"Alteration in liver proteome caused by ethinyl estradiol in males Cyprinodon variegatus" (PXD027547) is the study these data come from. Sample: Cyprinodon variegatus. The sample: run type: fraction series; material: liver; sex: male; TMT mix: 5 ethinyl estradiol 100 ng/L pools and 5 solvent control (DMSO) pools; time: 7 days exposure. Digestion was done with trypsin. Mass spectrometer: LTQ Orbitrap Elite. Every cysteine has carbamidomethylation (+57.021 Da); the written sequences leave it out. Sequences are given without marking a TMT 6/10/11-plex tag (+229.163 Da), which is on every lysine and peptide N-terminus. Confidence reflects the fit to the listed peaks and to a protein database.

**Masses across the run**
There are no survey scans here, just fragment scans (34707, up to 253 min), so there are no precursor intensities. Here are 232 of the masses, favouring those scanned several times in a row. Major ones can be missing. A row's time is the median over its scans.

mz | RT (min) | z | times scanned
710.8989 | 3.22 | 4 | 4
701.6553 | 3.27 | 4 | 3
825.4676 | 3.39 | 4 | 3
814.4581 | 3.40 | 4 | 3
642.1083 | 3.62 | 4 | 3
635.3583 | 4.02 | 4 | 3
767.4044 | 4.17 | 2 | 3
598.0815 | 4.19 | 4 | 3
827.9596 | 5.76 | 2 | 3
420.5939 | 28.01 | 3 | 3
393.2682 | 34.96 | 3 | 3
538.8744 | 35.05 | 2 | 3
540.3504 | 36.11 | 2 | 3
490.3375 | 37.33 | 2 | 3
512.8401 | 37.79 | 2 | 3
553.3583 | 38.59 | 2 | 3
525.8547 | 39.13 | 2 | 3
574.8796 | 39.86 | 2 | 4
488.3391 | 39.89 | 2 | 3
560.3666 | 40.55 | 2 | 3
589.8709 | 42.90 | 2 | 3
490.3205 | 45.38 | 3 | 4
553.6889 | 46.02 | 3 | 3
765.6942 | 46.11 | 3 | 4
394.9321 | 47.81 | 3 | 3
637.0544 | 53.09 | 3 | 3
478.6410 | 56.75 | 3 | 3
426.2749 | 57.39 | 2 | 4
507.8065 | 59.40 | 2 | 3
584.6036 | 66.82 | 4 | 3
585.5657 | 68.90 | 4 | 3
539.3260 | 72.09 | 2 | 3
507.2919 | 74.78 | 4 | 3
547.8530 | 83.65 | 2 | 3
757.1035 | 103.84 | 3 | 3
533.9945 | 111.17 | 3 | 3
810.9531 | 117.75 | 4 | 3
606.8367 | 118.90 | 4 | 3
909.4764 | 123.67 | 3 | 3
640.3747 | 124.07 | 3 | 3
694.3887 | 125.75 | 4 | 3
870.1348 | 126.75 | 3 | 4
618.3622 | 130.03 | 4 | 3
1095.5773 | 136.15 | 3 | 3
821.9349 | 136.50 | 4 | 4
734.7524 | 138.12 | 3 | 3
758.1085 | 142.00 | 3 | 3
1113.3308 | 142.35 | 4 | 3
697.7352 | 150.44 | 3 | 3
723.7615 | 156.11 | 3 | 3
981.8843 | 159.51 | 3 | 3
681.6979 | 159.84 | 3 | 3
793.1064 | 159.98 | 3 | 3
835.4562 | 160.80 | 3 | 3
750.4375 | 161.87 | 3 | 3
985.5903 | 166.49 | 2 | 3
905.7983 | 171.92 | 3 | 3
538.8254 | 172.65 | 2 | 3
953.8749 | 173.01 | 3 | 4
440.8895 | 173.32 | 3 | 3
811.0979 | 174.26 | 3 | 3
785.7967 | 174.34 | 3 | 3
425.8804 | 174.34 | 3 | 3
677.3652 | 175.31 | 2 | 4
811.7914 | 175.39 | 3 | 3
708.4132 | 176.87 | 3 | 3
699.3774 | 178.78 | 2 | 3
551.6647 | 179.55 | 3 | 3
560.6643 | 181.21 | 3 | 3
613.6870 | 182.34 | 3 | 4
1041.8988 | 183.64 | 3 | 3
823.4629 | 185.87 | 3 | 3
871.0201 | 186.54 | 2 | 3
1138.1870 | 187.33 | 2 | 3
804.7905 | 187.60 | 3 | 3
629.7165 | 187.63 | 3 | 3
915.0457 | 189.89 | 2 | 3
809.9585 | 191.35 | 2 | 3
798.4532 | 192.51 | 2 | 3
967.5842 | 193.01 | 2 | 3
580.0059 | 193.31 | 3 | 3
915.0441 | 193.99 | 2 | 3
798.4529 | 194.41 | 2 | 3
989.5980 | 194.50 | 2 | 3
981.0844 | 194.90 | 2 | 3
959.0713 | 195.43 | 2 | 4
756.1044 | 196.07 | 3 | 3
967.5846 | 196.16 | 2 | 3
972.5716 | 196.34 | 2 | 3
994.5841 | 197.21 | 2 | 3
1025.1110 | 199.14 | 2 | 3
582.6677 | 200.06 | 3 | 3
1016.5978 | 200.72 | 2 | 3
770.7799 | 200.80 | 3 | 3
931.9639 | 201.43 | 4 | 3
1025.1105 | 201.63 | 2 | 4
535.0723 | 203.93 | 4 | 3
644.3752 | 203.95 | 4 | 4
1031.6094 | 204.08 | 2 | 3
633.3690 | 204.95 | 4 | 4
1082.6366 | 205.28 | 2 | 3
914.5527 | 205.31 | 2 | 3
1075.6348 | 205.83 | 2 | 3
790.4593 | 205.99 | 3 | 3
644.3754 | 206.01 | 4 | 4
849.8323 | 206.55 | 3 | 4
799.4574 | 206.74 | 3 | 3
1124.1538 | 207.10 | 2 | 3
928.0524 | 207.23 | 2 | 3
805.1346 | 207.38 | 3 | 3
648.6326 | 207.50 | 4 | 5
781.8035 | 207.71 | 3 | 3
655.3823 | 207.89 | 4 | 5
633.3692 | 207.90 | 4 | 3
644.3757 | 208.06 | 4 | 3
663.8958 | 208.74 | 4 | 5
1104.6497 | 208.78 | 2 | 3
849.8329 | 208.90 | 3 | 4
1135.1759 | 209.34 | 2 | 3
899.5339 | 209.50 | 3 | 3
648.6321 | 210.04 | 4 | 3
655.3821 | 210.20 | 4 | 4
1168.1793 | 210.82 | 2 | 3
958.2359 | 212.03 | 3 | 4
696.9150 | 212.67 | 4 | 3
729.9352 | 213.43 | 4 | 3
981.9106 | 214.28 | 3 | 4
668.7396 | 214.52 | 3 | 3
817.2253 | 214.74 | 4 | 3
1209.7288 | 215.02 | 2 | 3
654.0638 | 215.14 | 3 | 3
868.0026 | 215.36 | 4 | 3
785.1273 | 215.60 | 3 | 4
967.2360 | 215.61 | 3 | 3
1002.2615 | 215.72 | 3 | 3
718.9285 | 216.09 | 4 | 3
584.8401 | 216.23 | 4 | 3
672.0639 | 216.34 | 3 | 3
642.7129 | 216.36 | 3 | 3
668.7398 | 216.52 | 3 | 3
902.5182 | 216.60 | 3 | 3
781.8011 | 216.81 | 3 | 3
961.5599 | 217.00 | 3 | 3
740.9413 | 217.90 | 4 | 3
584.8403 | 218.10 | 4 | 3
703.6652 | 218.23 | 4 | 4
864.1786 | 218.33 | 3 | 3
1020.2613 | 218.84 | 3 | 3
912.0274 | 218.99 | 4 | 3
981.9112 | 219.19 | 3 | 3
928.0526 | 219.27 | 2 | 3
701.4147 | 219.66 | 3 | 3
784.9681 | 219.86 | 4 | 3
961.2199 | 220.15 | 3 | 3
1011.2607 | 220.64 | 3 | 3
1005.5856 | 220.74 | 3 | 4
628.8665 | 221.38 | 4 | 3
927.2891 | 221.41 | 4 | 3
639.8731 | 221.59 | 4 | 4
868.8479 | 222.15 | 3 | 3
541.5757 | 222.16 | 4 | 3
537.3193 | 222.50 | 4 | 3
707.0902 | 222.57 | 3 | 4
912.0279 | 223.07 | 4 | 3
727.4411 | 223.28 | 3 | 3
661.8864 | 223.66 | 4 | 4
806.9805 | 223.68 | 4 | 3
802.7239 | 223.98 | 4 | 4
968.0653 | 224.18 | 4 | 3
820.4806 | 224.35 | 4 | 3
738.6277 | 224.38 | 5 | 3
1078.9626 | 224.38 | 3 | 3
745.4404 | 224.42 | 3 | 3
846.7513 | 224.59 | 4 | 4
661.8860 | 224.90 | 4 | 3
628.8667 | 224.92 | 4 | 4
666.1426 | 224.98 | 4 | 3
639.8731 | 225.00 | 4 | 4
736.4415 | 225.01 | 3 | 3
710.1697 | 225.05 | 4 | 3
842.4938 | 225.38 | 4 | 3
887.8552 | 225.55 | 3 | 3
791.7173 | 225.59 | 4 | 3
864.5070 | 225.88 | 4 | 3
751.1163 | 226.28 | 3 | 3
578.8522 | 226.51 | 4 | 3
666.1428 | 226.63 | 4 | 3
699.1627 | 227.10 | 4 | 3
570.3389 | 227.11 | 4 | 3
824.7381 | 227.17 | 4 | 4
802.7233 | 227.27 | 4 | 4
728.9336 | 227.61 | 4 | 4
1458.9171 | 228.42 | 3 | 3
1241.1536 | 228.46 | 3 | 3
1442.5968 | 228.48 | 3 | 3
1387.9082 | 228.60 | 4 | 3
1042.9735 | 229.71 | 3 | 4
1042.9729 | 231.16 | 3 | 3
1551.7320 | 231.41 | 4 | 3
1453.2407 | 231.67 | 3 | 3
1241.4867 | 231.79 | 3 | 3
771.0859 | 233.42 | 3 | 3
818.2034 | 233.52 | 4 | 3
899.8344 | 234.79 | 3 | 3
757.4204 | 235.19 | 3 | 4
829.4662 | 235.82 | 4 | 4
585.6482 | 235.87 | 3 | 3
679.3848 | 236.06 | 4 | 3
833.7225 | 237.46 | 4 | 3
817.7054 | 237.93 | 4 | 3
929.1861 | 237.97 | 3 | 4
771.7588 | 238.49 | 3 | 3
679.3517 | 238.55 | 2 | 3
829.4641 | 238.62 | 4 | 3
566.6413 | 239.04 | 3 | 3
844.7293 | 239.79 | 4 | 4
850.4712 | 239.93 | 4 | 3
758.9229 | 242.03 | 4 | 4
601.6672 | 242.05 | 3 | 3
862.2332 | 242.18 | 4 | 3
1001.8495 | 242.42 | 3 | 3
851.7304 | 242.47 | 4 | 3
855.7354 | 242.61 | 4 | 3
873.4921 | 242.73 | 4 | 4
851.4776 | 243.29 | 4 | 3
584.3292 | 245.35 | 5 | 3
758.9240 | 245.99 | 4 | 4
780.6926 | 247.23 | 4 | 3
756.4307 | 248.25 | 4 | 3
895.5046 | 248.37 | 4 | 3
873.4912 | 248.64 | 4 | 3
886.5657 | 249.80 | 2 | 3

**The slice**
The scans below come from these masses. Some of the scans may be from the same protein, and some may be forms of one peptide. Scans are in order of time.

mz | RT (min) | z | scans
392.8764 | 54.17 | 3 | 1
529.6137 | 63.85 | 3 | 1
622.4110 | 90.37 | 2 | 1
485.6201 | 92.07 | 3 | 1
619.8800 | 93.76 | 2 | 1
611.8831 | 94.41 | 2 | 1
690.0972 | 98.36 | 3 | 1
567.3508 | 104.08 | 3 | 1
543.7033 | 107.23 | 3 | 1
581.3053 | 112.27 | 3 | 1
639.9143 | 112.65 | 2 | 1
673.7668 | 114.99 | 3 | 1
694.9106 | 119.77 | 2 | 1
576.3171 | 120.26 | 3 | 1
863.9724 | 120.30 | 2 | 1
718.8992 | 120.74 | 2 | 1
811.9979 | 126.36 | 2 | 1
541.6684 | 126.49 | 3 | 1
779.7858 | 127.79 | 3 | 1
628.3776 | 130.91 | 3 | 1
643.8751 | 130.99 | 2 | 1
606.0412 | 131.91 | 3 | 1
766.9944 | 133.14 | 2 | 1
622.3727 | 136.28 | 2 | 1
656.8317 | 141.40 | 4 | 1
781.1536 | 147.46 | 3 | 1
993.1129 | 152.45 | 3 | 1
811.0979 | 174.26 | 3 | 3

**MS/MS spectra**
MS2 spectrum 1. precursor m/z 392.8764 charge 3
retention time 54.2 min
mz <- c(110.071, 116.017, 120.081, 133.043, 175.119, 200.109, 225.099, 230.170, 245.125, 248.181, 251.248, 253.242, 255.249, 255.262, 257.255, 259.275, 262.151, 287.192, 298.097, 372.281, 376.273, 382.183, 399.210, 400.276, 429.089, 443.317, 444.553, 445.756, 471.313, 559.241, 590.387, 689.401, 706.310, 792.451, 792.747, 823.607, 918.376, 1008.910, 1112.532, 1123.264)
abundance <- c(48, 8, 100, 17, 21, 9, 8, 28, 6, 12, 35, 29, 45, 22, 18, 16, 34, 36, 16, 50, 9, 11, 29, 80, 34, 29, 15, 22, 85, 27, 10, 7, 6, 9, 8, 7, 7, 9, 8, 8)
Call: GLAFCHSR
Confidence: 0.99
Peak annotations: 175.119 is y1; 262.151 is y2; 399.210 is y3; 200.109 is y3²⁺; 559.241 is y4; 706.310 is y5; 287.192 is b1; 400.276 is b2; 471.313 is b3; 245.125 is y2-NH3; 382.183 is y3-NH3; 372.281 is a2; 443.317 is a3; 225.099 is HS internal; 298.097 is CH internal; 110.071 is immonium H; 120.081 is immonium F; 133.043 is immonium C(cam); 230.170 is tag ion

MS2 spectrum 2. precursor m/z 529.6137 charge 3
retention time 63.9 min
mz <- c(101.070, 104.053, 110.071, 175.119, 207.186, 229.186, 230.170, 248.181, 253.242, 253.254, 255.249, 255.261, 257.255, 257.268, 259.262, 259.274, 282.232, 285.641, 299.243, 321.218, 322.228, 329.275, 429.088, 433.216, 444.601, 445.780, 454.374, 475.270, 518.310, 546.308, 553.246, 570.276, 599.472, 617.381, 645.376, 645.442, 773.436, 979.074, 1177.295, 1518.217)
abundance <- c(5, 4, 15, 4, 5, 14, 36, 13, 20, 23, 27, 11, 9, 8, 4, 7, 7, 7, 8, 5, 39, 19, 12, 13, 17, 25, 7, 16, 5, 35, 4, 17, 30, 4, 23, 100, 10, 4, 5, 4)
Call: SSAAVQMLHGGGSR
Confidence: 0.99
Peak annotations: 175.119 is y1; 433.216 is y5; 570.276 is y6; 285.641 is y6²⁺; 475.270 is b3; 546.308 is b4; 645.376 is b5; 773.436 is b6; 553.246 is y6-NH3; 518.310 is a4; 617.381 is a5; 101.070 is immonium Q; 104.053 is immonium M; 110.071 is immonium H; 230.170 is tag ion

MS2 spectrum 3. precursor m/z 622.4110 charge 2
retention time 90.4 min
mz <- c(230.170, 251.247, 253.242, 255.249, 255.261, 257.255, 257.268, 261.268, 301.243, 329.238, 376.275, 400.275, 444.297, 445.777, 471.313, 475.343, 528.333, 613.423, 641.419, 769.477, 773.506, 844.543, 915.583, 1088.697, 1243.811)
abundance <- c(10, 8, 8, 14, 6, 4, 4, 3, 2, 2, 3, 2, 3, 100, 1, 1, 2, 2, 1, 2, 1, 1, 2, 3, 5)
Call: VAAGLQVK
Confidence: 0.90
Peak annotations: 376.275 is y1; 475.343 is y2; 773.506 is y5; 844.543 is y6; 915.583 is y7; 329.238 is b1; 400.275 is b2; 471.313 is b3; 528.333 is b4; 641.419 is b5; 769.477 is b6; 301.243 is a1; 613.423 is a5; 1243.811 is precursor; 230.170 is tag ion

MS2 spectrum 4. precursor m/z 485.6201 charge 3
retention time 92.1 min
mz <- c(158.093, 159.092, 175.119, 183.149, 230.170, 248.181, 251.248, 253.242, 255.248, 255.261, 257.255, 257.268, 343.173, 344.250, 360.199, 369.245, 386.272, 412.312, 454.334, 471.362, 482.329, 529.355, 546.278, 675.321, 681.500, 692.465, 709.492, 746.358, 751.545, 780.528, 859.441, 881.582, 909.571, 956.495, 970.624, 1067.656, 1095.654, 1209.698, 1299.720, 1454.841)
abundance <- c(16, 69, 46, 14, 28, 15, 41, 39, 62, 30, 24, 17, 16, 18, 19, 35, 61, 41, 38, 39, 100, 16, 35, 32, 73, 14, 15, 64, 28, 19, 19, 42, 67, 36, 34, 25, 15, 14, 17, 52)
Call: RIPLAEWNAR
Confidence: 0.99
Peak annotations: 175.119 is y1; 360.199 is y3; 546.278 is y4; 675.321 is y5; 746.358 is y6; 859.441 is y7; 956.495 is y8; 386.272 is b1; 709.492 is b4; 780.528 is b5; 909.571 is b6; 1095.654 is b7; 1209.698 is b8; 158.093 is y1-NH3; 343.173 is y3-NH3; 482.329 is b2-NH3; 692.465 is b4-NH3; 471.362 is a2; 681.500 is a4; 881.582 is a6; 1067.656 is a7; 1454.841 is precursor; 159.092 is immonium W; 230.170 is tag ion

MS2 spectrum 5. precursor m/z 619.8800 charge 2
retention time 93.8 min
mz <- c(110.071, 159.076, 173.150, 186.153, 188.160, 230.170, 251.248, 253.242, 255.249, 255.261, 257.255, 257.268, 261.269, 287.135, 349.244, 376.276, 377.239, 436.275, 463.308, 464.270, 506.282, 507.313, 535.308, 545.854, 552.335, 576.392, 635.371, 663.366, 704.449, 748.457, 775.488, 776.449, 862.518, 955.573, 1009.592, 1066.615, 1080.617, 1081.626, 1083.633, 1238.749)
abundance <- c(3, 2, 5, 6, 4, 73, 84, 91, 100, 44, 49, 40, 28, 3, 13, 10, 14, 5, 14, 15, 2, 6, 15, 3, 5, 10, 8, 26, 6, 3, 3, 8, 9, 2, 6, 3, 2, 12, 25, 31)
Call: FSAQLSK
Confidence: 0.99
Peak annotations: 376.276 is y1; 463.308 is y2; 576.392 is y3; 704.449 is y4; 775.488 is y5; 862.518 is y6; 377.239 is b1; 464.270 is b2; 535.308 is b3; 663.366 is b4; 776.449 is b5; 349.244 is a1; 436.275 is a2; 507.313 is a3; 635.371 is a4; 748.457 is a5; 1238.749 is precursor; 230.170 is tag ion

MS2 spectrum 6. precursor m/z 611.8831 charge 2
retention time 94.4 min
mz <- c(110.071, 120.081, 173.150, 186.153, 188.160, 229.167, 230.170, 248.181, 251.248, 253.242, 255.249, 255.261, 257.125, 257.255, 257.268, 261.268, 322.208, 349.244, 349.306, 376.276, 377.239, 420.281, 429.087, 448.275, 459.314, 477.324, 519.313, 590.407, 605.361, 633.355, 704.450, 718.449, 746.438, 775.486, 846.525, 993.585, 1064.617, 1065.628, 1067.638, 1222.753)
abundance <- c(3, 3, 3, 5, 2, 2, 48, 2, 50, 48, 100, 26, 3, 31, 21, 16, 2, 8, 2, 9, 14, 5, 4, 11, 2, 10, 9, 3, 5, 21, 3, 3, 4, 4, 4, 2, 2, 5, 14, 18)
Call: FAANITK
Confidence: 0.99
Peak annotations: 376.276 is y1; 477.324 is y2; 590.407 is y3; 704.450 is y4; 775.486 is y5; 846.525 is y6; 377.239 is b1; 448.275 is b2; 519.313 is b3; 633.355 is b4; 746.438 is b5; 459.314 is y2-H2O; 349.244 is a1; 420.281 is a2; 605.361 is a4; 718.449 is a5; 1222.753 is precursor; 257.125 is AAN internal; 120.081 is immonium F; 230.170 is tag ion

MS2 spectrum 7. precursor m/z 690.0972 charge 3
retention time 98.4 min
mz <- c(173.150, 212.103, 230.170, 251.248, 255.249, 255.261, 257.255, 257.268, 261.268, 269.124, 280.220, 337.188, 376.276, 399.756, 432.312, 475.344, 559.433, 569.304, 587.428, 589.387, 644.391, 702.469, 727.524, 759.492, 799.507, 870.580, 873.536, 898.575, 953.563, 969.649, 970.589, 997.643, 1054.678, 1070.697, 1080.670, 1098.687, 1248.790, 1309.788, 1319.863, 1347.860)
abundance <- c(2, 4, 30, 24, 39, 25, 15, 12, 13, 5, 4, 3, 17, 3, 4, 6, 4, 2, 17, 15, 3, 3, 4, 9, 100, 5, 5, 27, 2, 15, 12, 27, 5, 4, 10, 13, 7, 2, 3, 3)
Call: KPDVVTPNGLNVK
Confidence: 0.99
Peak annotations: 376.276 is y1; 475.344 is y2; 589.387 is y3; 702.469 is y4; 759.492 is y5; 873.536 is y6; 970.589 is y7; 587.428 is b1; 799.507 is b3; 898.575 is b4; 997.643 is b5; 1098.687 is b6; 1309.788 is b8; 953.563 is y7-NH3; 559.433 is a1; 870.580 is a4; 969.649 is a5; 1070.697 is a6; 212.103 is PN internal; 269.124 is PNG internal; 230.170 is tag ion

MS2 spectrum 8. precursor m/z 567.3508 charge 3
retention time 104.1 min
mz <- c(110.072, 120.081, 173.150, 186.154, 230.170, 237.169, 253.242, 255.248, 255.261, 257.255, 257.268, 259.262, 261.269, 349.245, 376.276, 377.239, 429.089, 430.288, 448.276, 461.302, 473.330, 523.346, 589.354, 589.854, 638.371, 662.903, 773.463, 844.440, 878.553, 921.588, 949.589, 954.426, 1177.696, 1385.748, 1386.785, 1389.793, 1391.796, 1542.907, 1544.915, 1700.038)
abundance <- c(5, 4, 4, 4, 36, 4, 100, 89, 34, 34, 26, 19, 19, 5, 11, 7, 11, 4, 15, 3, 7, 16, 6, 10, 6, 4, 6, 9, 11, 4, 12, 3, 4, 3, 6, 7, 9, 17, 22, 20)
Call: FKGSAIDFK
Confidence: 0.90
Peak annotations: 376.276 is y1; 523.346 is y2; 638.371 is y3; 377.239 is b1; 878.553 is b4; 949.589 is b5; 1177.696 is b7; 589.354 is b7²⁺; 349.245 is a1; 921.588 is a5; 1700.038 is precursor; 120.081 is immonium F; 230.170 is tag ion

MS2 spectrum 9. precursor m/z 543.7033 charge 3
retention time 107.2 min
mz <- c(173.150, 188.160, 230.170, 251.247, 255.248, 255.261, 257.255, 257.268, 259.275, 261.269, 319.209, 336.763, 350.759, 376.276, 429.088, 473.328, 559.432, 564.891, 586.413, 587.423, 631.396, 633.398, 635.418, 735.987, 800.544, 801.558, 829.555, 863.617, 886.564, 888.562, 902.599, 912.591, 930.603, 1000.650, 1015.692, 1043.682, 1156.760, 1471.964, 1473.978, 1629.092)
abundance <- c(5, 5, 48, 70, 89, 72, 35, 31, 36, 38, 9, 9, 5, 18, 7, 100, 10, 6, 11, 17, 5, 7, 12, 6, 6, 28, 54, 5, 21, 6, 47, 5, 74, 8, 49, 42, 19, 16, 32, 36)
Call: KLETLLPK
Confidence: 0.99
Peak annotations: 376.276 is y1; 473.328 is y2; 586.413 is y3; 800.544 is y5; 587.423 is b1; 350.759 is b2²⁺; 829.555 is b3; 930.603 is b4; 1043.682 is b5; 1156.760 is b6; 912.591 is b4-H2O; 559.432 is a1; 801.558 is a3; 1015.692 is a5; 1629.092 is precursor; 230.170 is tag ion

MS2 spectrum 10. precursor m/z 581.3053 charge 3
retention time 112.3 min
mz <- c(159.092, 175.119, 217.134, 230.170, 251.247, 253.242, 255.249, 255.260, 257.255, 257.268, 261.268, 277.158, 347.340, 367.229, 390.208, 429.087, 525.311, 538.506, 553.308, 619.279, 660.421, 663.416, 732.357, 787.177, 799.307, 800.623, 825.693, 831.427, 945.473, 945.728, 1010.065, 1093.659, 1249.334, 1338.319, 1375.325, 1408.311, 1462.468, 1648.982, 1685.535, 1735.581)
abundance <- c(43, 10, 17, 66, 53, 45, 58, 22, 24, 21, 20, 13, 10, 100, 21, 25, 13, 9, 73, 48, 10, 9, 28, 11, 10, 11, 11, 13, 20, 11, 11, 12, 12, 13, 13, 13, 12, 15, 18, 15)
Call: HWPFNVINDNTR
Confidence: 0.99
Peak annotations: 175.119 is y1; 390.208 is y3; 619.279 is y5; 732.357 is y6; 831.427 is y7; 945.473 is y8; 367.229 is b1; 553.308 is b2; 277.158 is b2²⁺; 525.311 is a2; 159.092 is immonium W; 230.170 is tag ion

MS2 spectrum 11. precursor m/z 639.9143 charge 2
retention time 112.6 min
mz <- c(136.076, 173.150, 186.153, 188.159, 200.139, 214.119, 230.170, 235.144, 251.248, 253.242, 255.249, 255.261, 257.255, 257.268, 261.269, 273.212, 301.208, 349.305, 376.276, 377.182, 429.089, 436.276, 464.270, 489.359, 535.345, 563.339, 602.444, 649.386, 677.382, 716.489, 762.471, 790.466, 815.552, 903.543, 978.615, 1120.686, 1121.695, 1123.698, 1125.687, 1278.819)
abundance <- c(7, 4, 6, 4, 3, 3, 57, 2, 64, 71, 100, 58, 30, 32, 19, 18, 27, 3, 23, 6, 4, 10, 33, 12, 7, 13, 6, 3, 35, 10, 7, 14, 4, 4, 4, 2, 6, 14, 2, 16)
Call: AYVNLIK
Confidence: 0.99
Peak annotations: 376.276 is y1; 489.359 is y2; 602.444 is y3; 716.489 is y4; 815.552 is y5; 978.615 is y6; 301.208 is b1; 464.270 is b2; 563.339 is b3; 677.382 is b4; 790.466 is b5; 903.543 is b6; 273.212 is a1; 436.276 is a2; 535.345 is a3; 649.386 is a4; 762.471 is a5; 1278.819 is precursor; 377.182 is YVN internal; 136.076 is immonium Y; 230.170 is tag ion

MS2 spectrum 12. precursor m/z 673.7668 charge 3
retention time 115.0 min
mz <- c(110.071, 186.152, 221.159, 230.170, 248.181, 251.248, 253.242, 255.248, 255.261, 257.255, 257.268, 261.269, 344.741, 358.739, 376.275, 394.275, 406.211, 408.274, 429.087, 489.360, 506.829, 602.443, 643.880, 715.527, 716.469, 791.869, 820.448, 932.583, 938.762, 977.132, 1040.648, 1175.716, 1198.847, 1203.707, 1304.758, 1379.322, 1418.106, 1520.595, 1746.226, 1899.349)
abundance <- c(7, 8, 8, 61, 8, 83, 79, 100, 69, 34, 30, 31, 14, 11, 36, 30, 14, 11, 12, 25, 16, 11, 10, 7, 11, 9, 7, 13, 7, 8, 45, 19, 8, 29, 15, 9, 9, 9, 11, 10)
Call: EKVPQYTLIIK
Confidence: 0.99
Peak annotations: 376.275 is y1; 489.360 is y2; 602.443 is y3; 715.527 is y4; 716.469 is b2; 358.739 is b2²⁺; 408.274 is b3²⁺; 1040.648 is b5; 1203.707 is b6; 1304.758 is b7; 643.880 is b7-H2O²⁺; 1175.716 is a6; 230.170 is tag ion

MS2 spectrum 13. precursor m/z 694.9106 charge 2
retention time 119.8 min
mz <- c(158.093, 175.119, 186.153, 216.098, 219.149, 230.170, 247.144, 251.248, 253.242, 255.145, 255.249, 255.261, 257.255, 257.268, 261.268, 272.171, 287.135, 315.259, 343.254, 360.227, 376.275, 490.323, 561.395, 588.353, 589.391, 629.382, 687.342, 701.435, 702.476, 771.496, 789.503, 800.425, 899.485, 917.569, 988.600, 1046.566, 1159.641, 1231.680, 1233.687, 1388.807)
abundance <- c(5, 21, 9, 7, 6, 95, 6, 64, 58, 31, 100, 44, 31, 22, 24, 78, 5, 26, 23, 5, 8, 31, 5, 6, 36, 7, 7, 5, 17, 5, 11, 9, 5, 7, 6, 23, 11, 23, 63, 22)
Call: IFVISQAEPR
Confidence: 0.99
Peak annotations: 175.119 is y1; 272.171 is y2; 687.342 is y6; 800.425 is y7; 899.485 is y8; 1046.566 is y9; 343.254 is b1; 490.323 is b2; 589.391 is b3; 702.476 is b4; 789.503 is b5; 917.569 is b6; 988.600 is b7; 158.093 is y1-NH3; 255.145 is y2-NH3; 771.496 is b5-H2O; 315.259 is a1; 561.395 is a3; 1388.807 is precursor; 287.135 is SQA internal; 360.227 is FVI internal; 230.170 is tag ion

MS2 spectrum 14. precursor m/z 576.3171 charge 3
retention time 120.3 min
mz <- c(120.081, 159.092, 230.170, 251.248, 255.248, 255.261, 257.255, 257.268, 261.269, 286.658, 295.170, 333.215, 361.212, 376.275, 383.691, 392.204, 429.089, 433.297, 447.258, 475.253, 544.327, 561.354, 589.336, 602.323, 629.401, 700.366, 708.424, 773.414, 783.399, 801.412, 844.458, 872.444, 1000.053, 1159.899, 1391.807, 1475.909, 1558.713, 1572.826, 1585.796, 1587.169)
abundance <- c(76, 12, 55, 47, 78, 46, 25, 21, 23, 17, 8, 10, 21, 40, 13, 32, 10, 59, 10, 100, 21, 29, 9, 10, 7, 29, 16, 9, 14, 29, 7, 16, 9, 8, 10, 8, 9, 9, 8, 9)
Call: MNPQTAFFQGK
Confidence: 0.99
Peak annotations: 376.275 is y1; 433.297 is y2; 561.354 is y3; 708.424 is y4; 361.212 is b1; 475.253 is b2; 700.366 is b4; 801.412 is b5; 872.444 is b6; 544.327 is y3-NH3; 783.399 is b5-H2O; 333.215 is a1; 447.258 is a2; 773.414 is a5; 844.458 is a6; 120.081 is immonium F; 230.170 is tag ion

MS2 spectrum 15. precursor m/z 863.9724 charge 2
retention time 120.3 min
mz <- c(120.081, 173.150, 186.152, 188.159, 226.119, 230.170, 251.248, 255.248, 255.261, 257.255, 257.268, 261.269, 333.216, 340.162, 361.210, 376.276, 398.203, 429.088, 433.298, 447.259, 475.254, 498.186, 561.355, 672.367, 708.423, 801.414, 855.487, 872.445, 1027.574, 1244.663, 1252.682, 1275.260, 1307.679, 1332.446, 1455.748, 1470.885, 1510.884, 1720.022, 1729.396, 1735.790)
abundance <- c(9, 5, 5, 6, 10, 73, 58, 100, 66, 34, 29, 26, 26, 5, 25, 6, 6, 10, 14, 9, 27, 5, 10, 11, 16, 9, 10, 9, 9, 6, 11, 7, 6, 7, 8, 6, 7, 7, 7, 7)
The same neutral mass as scan 14, in a different charge state and at about the same time. The peaks in common include that scan's b1, b2, b5, b6, y1, y2, y3 and y4.
Call: MNPQTAFFQGK
Confidence: 0.99
Peak annotations: 376.276 is y1; 433.298 is y2; 561.355 is y3; 708.423 is y4; 855.487 is y5; 1027.574 is y7; 1252.682 is y9; 361.210 is b1; 475.254 is b2; 801.414 is b5; 872.445 is b6; 333.216 is a1; 447.259 is a2; 340.162 is NPQ internal; 398.203 is PQTA internal; 120.081 is immonium F; 230.170 is tag ion

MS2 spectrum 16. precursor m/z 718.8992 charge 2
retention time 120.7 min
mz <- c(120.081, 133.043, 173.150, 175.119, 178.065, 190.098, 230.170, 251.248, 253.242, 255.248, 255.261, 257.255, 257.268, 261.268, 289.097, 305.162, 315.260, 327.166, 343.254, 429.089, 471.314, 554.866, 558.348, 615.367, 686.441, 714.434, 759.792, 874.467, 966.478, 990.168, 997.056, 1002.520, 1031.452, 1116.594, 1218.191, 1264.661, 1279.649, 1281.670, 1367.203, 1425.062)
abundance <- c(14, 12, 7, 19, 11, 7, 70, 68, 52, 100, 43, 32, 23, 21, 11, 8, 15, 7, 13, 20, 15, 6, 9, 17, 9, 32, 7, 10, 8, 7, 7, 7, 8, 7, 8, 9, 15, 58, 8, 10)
Call: LQSGVCQLFR
Confidence: 0.99
Peak annotations: 175.119 is y1; 966.478 is y8; 343.254 is b1; 471.314 is b2; 558.348 is b3; 615.367 is b4; 714.434 is b5; 874.467 is b6; 1002.520 is b7; 305.162 is y2-NH3; 315.260 is a1; 686.441 is a5; 120.081 is immonium F; 133.043 is immonium C(cam); 230.170 is tag ion

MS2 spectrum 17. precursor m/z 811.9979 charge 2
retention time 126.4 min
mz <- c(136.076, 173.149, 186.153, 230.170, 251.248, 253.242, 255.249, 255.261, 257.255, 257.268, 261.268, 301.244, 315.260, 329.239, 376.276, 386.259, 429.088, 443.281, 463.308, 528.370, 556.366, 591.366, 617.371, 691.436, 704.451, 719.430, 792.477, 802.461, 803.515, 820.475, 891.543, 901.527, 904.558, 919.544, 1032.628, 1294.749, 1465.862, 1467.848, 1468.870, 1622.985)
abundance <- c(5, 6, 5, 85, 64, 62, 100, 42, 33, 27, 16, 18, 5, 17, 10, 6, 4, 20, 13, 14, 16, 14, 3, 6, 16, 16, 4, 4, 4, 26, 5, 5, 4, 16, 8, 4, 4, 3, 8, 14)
Call: VGGIYTVIQSK
Confidence: 0.99
Peak annotations: 376.276 is y1; 463.308 is y2; 591.366 is y3; 704.451 is y4; 803.515 is y5; 904.558 is y6; 1294.749 is y10; 329.239 is b1; 386.259 is b2; 443.281 is b3; 556.366 is b4; 719.430 is b5; 820.475 is b6; 919.544 is b7; 1032.628 is b8; 802.461 is b6-H2O; 901.527 is b7-H2O; 301.244 is a1; 528.370 is a4; 691.436 is a5; 792.477 is a6; 891.543 is a7; 1622.985 is precursor; 136.076 is immonium Y; 230.170 is tag ion

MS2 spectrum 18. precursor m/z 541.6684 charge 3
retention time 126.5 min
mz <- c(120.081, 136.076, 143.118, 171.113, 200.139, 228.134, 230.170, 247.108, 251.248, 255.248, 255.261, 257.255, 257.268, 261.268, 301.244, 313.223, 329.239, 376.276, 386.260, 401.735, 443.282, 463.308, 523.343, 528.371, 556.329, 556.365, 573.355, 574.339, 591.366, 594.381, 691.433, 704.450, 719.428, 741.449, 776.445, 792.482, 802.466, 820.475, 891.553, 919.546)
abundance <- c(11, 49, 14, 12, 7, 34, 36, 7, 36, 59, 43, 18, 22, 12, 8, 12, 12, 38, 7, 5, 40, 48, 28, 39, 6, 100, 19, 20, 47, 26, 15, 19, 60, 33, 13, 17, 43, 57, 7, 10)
Same neutral mass as scan 17, in a different charge state and at about the same time. Recurring here: scan 17's b4, b5, b6, b7, y1, y2, y3 and y4.
Call: VGGIYTVIQSK
Confidence: 0.99
Peak annotations: 376.276 is y1; 463.308 is y2; 591.366 is y3; 704.450 is y4; 329.239 is b1; 386.260 is b2; 443.282 is b3; 556.365 is b4; 719.428 is b5; 820.475 is b6; 919.546 is b7; 573.355 is y3-H2O; 574.339 is y3-NH3; 802.466 is b6-H2O; 301.244 is a1; 528.371 is a4; 691.433 is a5; 792.482 is a6; 891.553 is a7; 143.118 is GI-CO internal; 171.113 is GI internal; 228.134 is GGI internal; 136.076 is immonium Y; 230.170 is tag ion

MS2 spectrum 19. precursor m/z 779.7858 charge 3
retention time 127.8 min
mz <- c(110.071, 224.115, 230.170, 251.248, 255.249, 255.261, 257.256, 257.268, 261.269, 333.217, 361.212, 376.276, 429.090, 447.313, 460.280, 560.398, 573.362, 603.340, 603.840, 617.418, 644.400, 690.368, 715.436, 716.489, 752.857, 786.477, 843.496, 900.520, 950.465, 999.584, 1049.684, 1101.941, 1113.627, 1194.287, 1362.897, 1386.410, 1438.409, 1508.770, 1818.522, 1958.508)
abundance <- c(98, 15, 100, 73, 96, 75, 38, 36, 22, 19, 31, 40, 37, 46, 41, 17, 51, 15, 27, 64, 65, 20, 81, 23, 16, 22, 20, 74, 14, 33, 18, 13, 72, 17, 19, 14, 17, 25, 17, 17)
Call: MVLAAAGGVNHEELVGLAK
Confidence: 0.99
Peak annotations: 376.276 is y1; 447.313 is y2; 560.398 is y3; 617.418 is y4; 716.489 is y5; 361.212 is b1; 460.280 is b2; 573.362 is b3; 644.400 is b4; 715.436 is b5; 786.477 is b6; 843.496 is b7; 900.520 is b8; 999.584 is b9; 1113.627 is b10; 690.368 is b12²⁺; 1508.770 is b13; 333.217 is a1; 110.071 is immonium H; 230.170 is tag ion

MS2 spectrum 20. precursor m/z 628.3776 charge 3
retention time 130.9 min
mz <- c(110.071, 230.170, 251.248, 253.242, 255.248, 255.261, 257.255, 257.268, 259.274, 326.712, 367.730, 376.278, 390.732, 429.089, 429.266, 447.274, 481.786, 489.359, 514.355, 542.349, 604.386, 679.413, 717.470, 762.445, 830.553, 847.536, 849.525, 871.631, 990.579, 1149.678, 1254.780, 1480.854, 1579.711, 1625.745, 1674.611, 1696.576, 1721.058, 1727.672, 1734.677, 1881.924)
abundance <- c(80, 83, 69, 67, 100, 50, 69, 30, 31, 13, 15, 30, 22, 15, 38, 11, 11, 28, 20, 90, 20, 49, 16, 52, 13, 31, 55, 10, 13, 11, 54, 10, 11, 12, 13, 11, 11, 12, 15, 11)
Call: AAGLHTLCLLDIK
Confidence: 0.99
Peak annotations: 376.278 is y1; 489.359 is y2; 604.386 is y3; 717.470 is y4; 830.553 is y5; 990.579 is y6; 429.266 is b3; 542.349 is b4; 679.413 is b5; 390.732 is b6²⁺; 447.274 is b7²⁺; 762.445 is b6-H2O; 514.355 is a4; 110.071 is immonium H; 230.170 is tag ion

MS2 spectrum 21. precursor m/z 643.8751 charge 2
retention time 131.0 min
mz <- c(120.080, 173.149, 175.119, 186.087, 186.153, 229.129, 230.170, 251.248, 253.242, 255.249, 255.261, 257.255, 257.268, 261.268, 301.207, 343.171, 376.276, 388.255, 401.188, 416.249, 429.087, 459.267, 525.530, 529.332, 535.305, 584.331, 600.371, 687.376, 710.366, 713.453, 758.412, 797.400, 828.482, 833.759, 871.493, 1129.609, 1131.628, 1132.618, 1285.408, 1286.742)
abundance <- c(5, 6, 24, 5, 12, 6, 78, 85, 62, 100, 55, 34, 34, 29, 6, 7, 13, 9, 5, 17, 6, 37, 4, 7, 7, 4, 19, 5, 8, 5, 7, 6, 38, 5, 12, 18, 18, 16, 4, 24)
Call: WLAIDVNAR
Confidence: 0.99
Peak annotations: 175.119 is y1; 459.267 is y4; 687.376 is y6; 758.412 is y7; 871.493 is y8; 416.249 is b1; 529.332 is b2; 600.371 is b3; 713.453 is b4; 828.482 is b5; 229.129 is y2-NH3; 343.171 is y3-NH3; 388.255 is a1; 1286.742 is precursor; 230.170 is tag ion

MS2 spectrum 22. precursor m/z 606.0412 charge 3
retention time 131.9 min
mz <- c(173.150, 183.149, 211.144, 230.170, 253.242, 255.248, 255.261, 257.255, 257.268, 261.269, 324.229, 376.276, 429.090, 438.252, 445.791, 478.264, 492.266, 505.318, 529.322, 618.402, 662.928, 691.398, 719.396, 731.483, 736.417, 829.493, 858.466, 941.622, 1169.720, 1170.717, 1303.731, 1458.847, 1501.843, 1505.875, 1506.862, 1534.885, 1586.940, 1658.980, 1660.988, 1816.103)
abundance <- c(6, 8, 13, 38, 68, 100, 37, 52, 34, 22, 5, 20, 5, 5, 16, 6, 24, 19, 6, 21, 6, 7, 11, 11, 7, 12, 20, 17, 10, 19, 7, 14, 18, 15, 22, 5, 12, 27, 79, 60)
Call: FDNLRPLIIEK
Confidence: 0.99
Peak annotations: 376.276 is y1; 505.318 is y2; 618.402 is y3; 731.483 is y4; 941.622 is y6; 662.928 is y9²⁺; 492.266 is b2; 719.396 is b4; 438.252 is b5²⁺; 858.466 is b5-NH3; 478.264 is b6-NH3²⁺; 691.398 is a4; 1816.103 is precursor; 230.170 is tag ion

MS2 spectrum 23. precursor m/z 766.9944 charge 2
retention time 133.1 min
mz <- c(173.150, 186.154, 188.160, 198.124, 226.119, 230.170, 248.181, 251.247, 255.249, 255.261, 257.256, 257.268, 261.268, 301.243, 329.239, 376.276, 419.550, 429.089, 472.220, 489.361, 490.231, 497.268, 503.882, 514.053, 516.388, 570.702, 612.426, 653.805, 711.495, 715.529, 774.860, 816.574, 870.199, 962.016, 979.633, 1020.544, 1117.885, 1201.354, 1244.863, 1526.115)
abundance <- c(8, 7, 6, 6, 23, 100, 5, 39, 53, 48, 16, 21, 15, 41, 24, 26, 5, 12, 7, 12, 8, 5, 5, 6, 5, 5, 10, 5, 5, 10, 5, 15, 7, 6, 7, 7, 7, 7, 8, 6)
Compared with scan 12, this peptide measures about 486.30 Da lighter. Recurring here: scan 12's y1, y2 and y4.
Call: VPQYTLIIK
Confidence: 0.90
Peak annotations: 376.276 is y1; 489.361 is y2; 715.529 is y4; 816.574 is y5; 979.633 is y6; 329.239 is b1; 301.243 is a1; 490.231 is PQYT internal; 230.170 is tag ion

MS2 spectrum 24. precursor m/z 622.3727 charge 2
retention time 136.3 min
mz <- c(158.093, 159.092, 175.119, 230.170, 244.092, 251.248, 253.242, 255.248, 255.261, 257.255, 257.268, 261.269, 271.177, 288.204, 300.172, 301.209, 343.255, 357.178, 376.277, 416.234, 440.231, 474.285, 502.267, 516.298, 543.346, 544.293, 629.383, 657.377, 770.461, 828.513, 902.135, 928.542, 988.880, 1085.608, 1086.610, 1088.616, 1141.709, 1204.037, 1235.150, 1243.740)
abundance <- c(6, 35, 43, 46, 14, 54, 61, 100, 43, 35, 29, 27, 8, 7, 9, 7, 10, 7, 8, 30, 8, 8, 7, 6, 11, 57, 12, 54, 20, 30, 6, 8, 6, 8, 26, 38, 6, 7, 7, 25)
Call: ADQLIWLR
Confidence: 0.99
Peak annotations: 175.119 is y1; 288.204 is y2; 474.285 is y3; 828.513 is y6; 301.209 is b1; 416.234 is b2; 544.293 is b3; 657.377 is b4; 770.461 is b5; 158.093 is y1-NH3; 271.177 is y2-NH3; 516.298 is a3; 629.383 is a4; 1243.740 is precursor; 357.178 is DQL internal; 159.092 is immonium W; 230.170 is tag ion

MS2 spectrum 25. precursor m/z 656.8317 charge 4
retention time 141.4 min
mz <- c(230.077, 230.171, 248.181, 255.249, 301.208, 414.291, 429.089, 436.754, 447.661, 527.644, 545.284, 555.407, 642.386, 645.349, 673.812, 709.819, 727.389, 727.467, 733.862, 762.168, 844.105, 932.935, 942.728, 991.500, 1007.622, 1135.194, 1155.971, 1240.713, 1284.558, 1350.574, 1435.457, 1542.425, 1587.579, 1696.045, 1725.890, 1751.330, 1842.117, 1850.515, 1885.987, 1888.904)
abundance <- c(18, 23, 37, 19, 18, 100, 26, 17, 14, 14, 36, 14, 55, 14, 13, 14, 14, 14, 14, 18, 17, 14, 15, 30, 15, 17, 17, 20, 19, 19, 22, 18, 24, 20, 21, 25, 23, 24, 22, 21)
Call: no confident match

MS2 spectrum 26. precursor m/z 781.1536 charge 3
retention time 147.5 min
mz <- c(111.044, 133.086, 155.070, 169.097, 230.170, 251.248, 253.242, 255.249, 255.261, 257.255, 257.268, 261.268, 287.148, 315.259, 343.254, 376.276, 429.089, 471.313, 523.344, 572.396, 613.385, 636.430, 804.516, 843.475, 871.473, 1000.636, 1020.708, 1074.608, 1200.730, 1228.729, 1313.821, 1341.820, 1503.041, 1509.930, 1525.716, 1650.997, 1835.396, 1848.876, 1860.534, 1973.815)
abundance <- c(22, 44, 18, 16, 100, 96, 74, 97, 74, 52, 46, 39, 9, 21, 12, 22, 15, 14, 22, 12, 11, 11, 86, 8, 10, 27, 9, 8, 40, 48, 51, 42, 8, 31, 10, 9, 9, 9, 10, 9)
Call: LQAAEEKLPVPAIFK
Confidence: 0.99
Peak annotations: 376.276 is y1; 523.344 is y2; 636.430 is y3; 804.516 is y5; 1000.636 is y7; 343.254 is b1; 471.313 is b2; 613.385 is b4; 871.473 is b6; 1228.729 is b7; 1341.820 is b8; 315.259 is a1; 843.475 is a6; 1200.730 is a7; 1313.821 is a8; 230.170 is tag ion

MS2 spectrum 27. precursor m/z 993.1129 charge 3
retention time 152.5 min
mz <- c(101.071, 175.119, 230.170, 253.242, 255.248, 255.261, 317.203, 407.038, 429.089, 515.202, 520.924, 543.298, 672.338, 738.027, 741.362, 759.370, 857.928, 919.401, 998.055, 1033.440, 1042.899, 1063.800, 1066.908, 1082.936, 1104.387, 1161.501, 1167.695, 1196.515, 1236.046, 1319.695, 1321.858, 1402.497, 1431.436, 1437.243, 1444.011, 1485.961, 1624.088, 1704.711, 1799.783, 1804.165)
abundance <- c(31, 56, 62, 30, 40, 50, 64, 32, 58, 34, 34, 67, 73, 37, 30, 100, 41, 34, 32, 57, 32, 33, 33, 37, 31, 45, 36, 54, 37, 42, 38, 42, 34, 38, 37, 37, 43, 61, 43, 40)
Call: SPEESCNQLTQFMFSFCQQSHR
Confidence: 0.90
Peak annotations: 175.119 is y1; 1196.515 is y9; 317.203 is b1; 543.298 is b3; 672.338 is b4; 759.370 is b5; 919.401 is b6; 1033.440 is b7; 1161.501 is b8; 1799.783 is y14-NH3; 741.362 is b5-H2O; 101.071 is immonium Q; 230.170 is tag ion

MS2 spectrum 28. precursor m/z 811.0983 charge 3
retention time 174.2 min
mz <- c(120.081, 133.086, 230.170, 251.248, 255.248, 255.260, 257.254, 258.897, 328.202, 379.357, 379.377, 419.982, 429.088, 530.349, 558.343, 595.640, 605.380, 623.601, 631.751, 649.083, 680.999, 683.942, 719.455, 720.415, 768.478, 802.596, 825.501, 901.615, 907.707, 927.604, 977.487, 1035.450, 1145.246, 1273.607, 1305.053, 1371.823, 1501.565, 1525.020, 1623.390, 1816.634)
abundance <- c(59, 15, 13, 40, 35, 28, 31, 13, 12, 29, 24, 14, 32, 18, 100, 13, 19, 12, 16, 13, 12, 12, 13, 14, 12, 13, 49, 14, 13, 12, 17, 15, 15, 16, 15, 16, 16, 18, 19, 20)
Call: GASLPLGFTFSFPCDQTK
Confidence: 0.90
Peak annotations: 605.380 is y3; 977.487 is y6; 558.343 is b4; 768.478 is b6; 825.501 is b7; 530.349 is a4; 120.081 is immonium F; 230.170 is tag ion

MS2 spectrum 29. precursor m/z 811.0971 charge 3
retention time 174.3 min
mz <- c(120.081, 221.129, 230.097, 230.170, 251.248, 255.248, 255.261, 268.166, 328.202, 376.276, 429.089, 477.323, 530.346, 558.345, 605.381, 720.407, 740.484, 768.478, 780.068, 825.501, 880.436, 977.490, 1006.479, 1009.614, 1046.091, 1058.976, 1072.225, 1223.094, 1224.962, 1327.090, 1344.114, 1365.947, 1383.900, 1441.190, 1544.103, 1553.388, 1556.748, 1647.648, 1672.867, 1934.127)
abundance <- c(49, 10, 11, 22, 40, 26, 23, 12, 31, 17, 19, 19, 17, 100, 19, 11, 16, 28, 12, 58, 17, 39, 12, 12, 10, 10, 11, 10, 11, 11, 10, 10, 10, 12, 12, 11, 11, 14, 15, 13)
Same precursor as scan 28 and at about the same time. The peaks in common include that scan's b4, b6, b7, y3 and y6.
Call: GASLPLGFTFSFPCDQTK
Confidence: 0.99
Peak annotations: 376.276 is y1; 477.323 is y2; 605.381 is y3; 720.407 is y4; 880.436 is y5; 977.490 is y6; 558.345 is b4; 768.478 is b6; 825.501 is b7; 530.346 is a4; 740.484 is a6; 268.166 is PLG internal; 120.081 is immonium F; 230.170 is tag ion

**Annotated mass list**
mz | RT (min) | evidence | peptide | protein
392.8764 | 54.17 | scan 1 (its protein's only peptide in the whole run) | GLAFCHSR | Cell division protein kinase 5 (A0A3Q2DAG5) (rests on one peptide)
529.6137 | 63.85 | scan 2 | SSAAVQMLHGGGSR | Carnitine O-acetyltransferase (A0A3Q2CZ23)
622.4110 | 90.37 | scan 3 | VAAGLQVK | Importin N-terminal domain-containing protein (A0A3Q2CWW3)
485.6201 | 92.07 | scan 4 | RIPLAEWNAR | Mitochondrial-processing peptidase subunit beta (A0A3Q2CQY4)
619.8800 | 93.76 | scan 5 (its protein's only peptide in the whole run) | FSAQLSK | Myeloid-derived growth factor (A0A3Q2G5Q9) (rests on one peptide)
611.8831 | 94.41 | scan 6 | FAANITK | Aspartate--tRNA ligase, cytoplasmic (A0A3Q2CH56)
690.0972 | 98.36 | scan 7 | KPDVVTPNGLNVK | Glycogen [starch] synthase (A0A3Q2EEA0)
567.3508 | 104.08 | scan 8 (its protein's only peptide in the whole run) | FKGSAIDFK | Carbonic anhydrase (A0A3Q2E7X8) (rests on one peptide)
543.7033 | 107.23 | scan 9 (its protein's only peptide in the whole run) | KLETLLPK | Surfactant protein Bb (A0A3Q2EJG6) (rests on one peptide)
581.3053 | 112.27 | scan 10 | HWPFNVINDNTR | Heat shock protein 8 (A0A3Q2C716)
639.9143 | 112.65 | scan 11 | AYVNLIK | Carnitine O-acetyltransferase (A0A3Q2CZ23)
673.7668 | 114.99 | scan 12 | EKVPQYTLIIK | Cadherin 2 (A0A3Q2DI73)
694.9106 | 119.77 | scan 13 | IFVISQAEPR | Aspartate--tRNA ligase, cytoplasmic (A0A3Q2CH56)
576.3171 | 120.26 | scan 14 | MNPQTAFFQGK | Sterol carrier protein 2b (A0A3Q2GC28)
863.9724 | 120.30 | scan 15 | MNPQTAFFQGK | Sterol carrier protein 2b (A0A3Q2GC28)
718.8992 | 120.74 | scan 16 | LQSGVCQLFR | Aspartate--tRNA ligase, cytoplasmic (A0A3Q2CH56)
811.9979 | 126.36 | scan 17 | VGGIYTVIQSK | Glycogen [starch] synthase (A0A3Q2EEA0)
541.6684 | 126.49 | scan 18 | VGGIYTVIQSK | Glycogen [starch] synthase (A0A3Q2EEA0)
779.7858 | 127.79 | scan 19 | MVLAAAGGVNHEELVGLAK | Mitochondrial-processing peptidase subunit beta (A0A3Q2CQY4)
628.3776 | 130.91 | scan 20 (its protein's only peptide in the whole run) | AAGLHTLCLLDIK | diphthine methyl ester synthase (A0A3Q2DH32) (rests on one peptide)
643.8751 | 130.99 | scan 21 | WLAIDVNAR | Importin N-terminal domain-containing protein (A0A3Q2CWW3)
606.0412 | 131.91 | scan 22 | FDNLRPLIIEK | Coatomer subunit beta (A0A3Q2DQT9)
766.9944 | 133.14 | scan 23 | VPQYTLIIK | Cadherin 2 (A0A3Q2DI73)
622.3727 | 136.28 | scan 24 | ADQLIWLR | Aspartate--tRNA ligase, cytoplasmic (A0A3Q2CH56)
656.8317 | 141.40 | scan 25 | no label | -
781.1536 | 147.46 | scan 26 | LQAAEEKLPVPAIFK | Carnitine O-acetyltransferase (A0A3Q2CZ23)
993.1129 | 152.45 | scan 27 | SPEESCNQLTQFMFSFCQQSHR | Glycogen [starch] synthase (A0A3Q2EEA0)
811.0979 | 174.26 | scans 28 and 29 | GASLPLGFTFSFPCDQTK | Hexokinase-2 (A0A3Q2DMI9)

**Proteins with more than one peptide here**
- Scans 2, 11 and 26: 3 peptides of Carnitine O-acetyltransferase (A0A3Q2CZ23). These scans cover residues 271-277, 311-324 and 534-548 of its 635 residues.
- Scans 3 and 21: 2 peptides of Importin N-terminal domain-containing protein (A0A3Q2CWW3). These scans cover residues 55-62 and 80-88 of its 179 residues.
- Scans 4 and 19: 2 peptides of Mitochondrial-processing peptidase subunit beta (A0A3Q2CQY4). These scans cover residues 227-245 and 399-408 of its 456 residues.
- Scans 6, 13, 16 and 24: 4 peptides of Aspartate--tRNA ligase, cytoplasmic (A0A3Q2CH56). These scans cover residues 86-93, 134-140, 172-181 and 228-237 of its 531 residues.
- Scans 7, 17, 18 and 27: 3 peptides of Glycogen [starch] synthase (A0A3Q2EEA0). These scans cover residues 42-52, 275-287 and 521-542 of its 649 residues.
- Scans 12 and 23: 2 peptides of Cadherin 2 (A0A3Q2DI73). These scans cover residues 340-350 of its 1167 residues.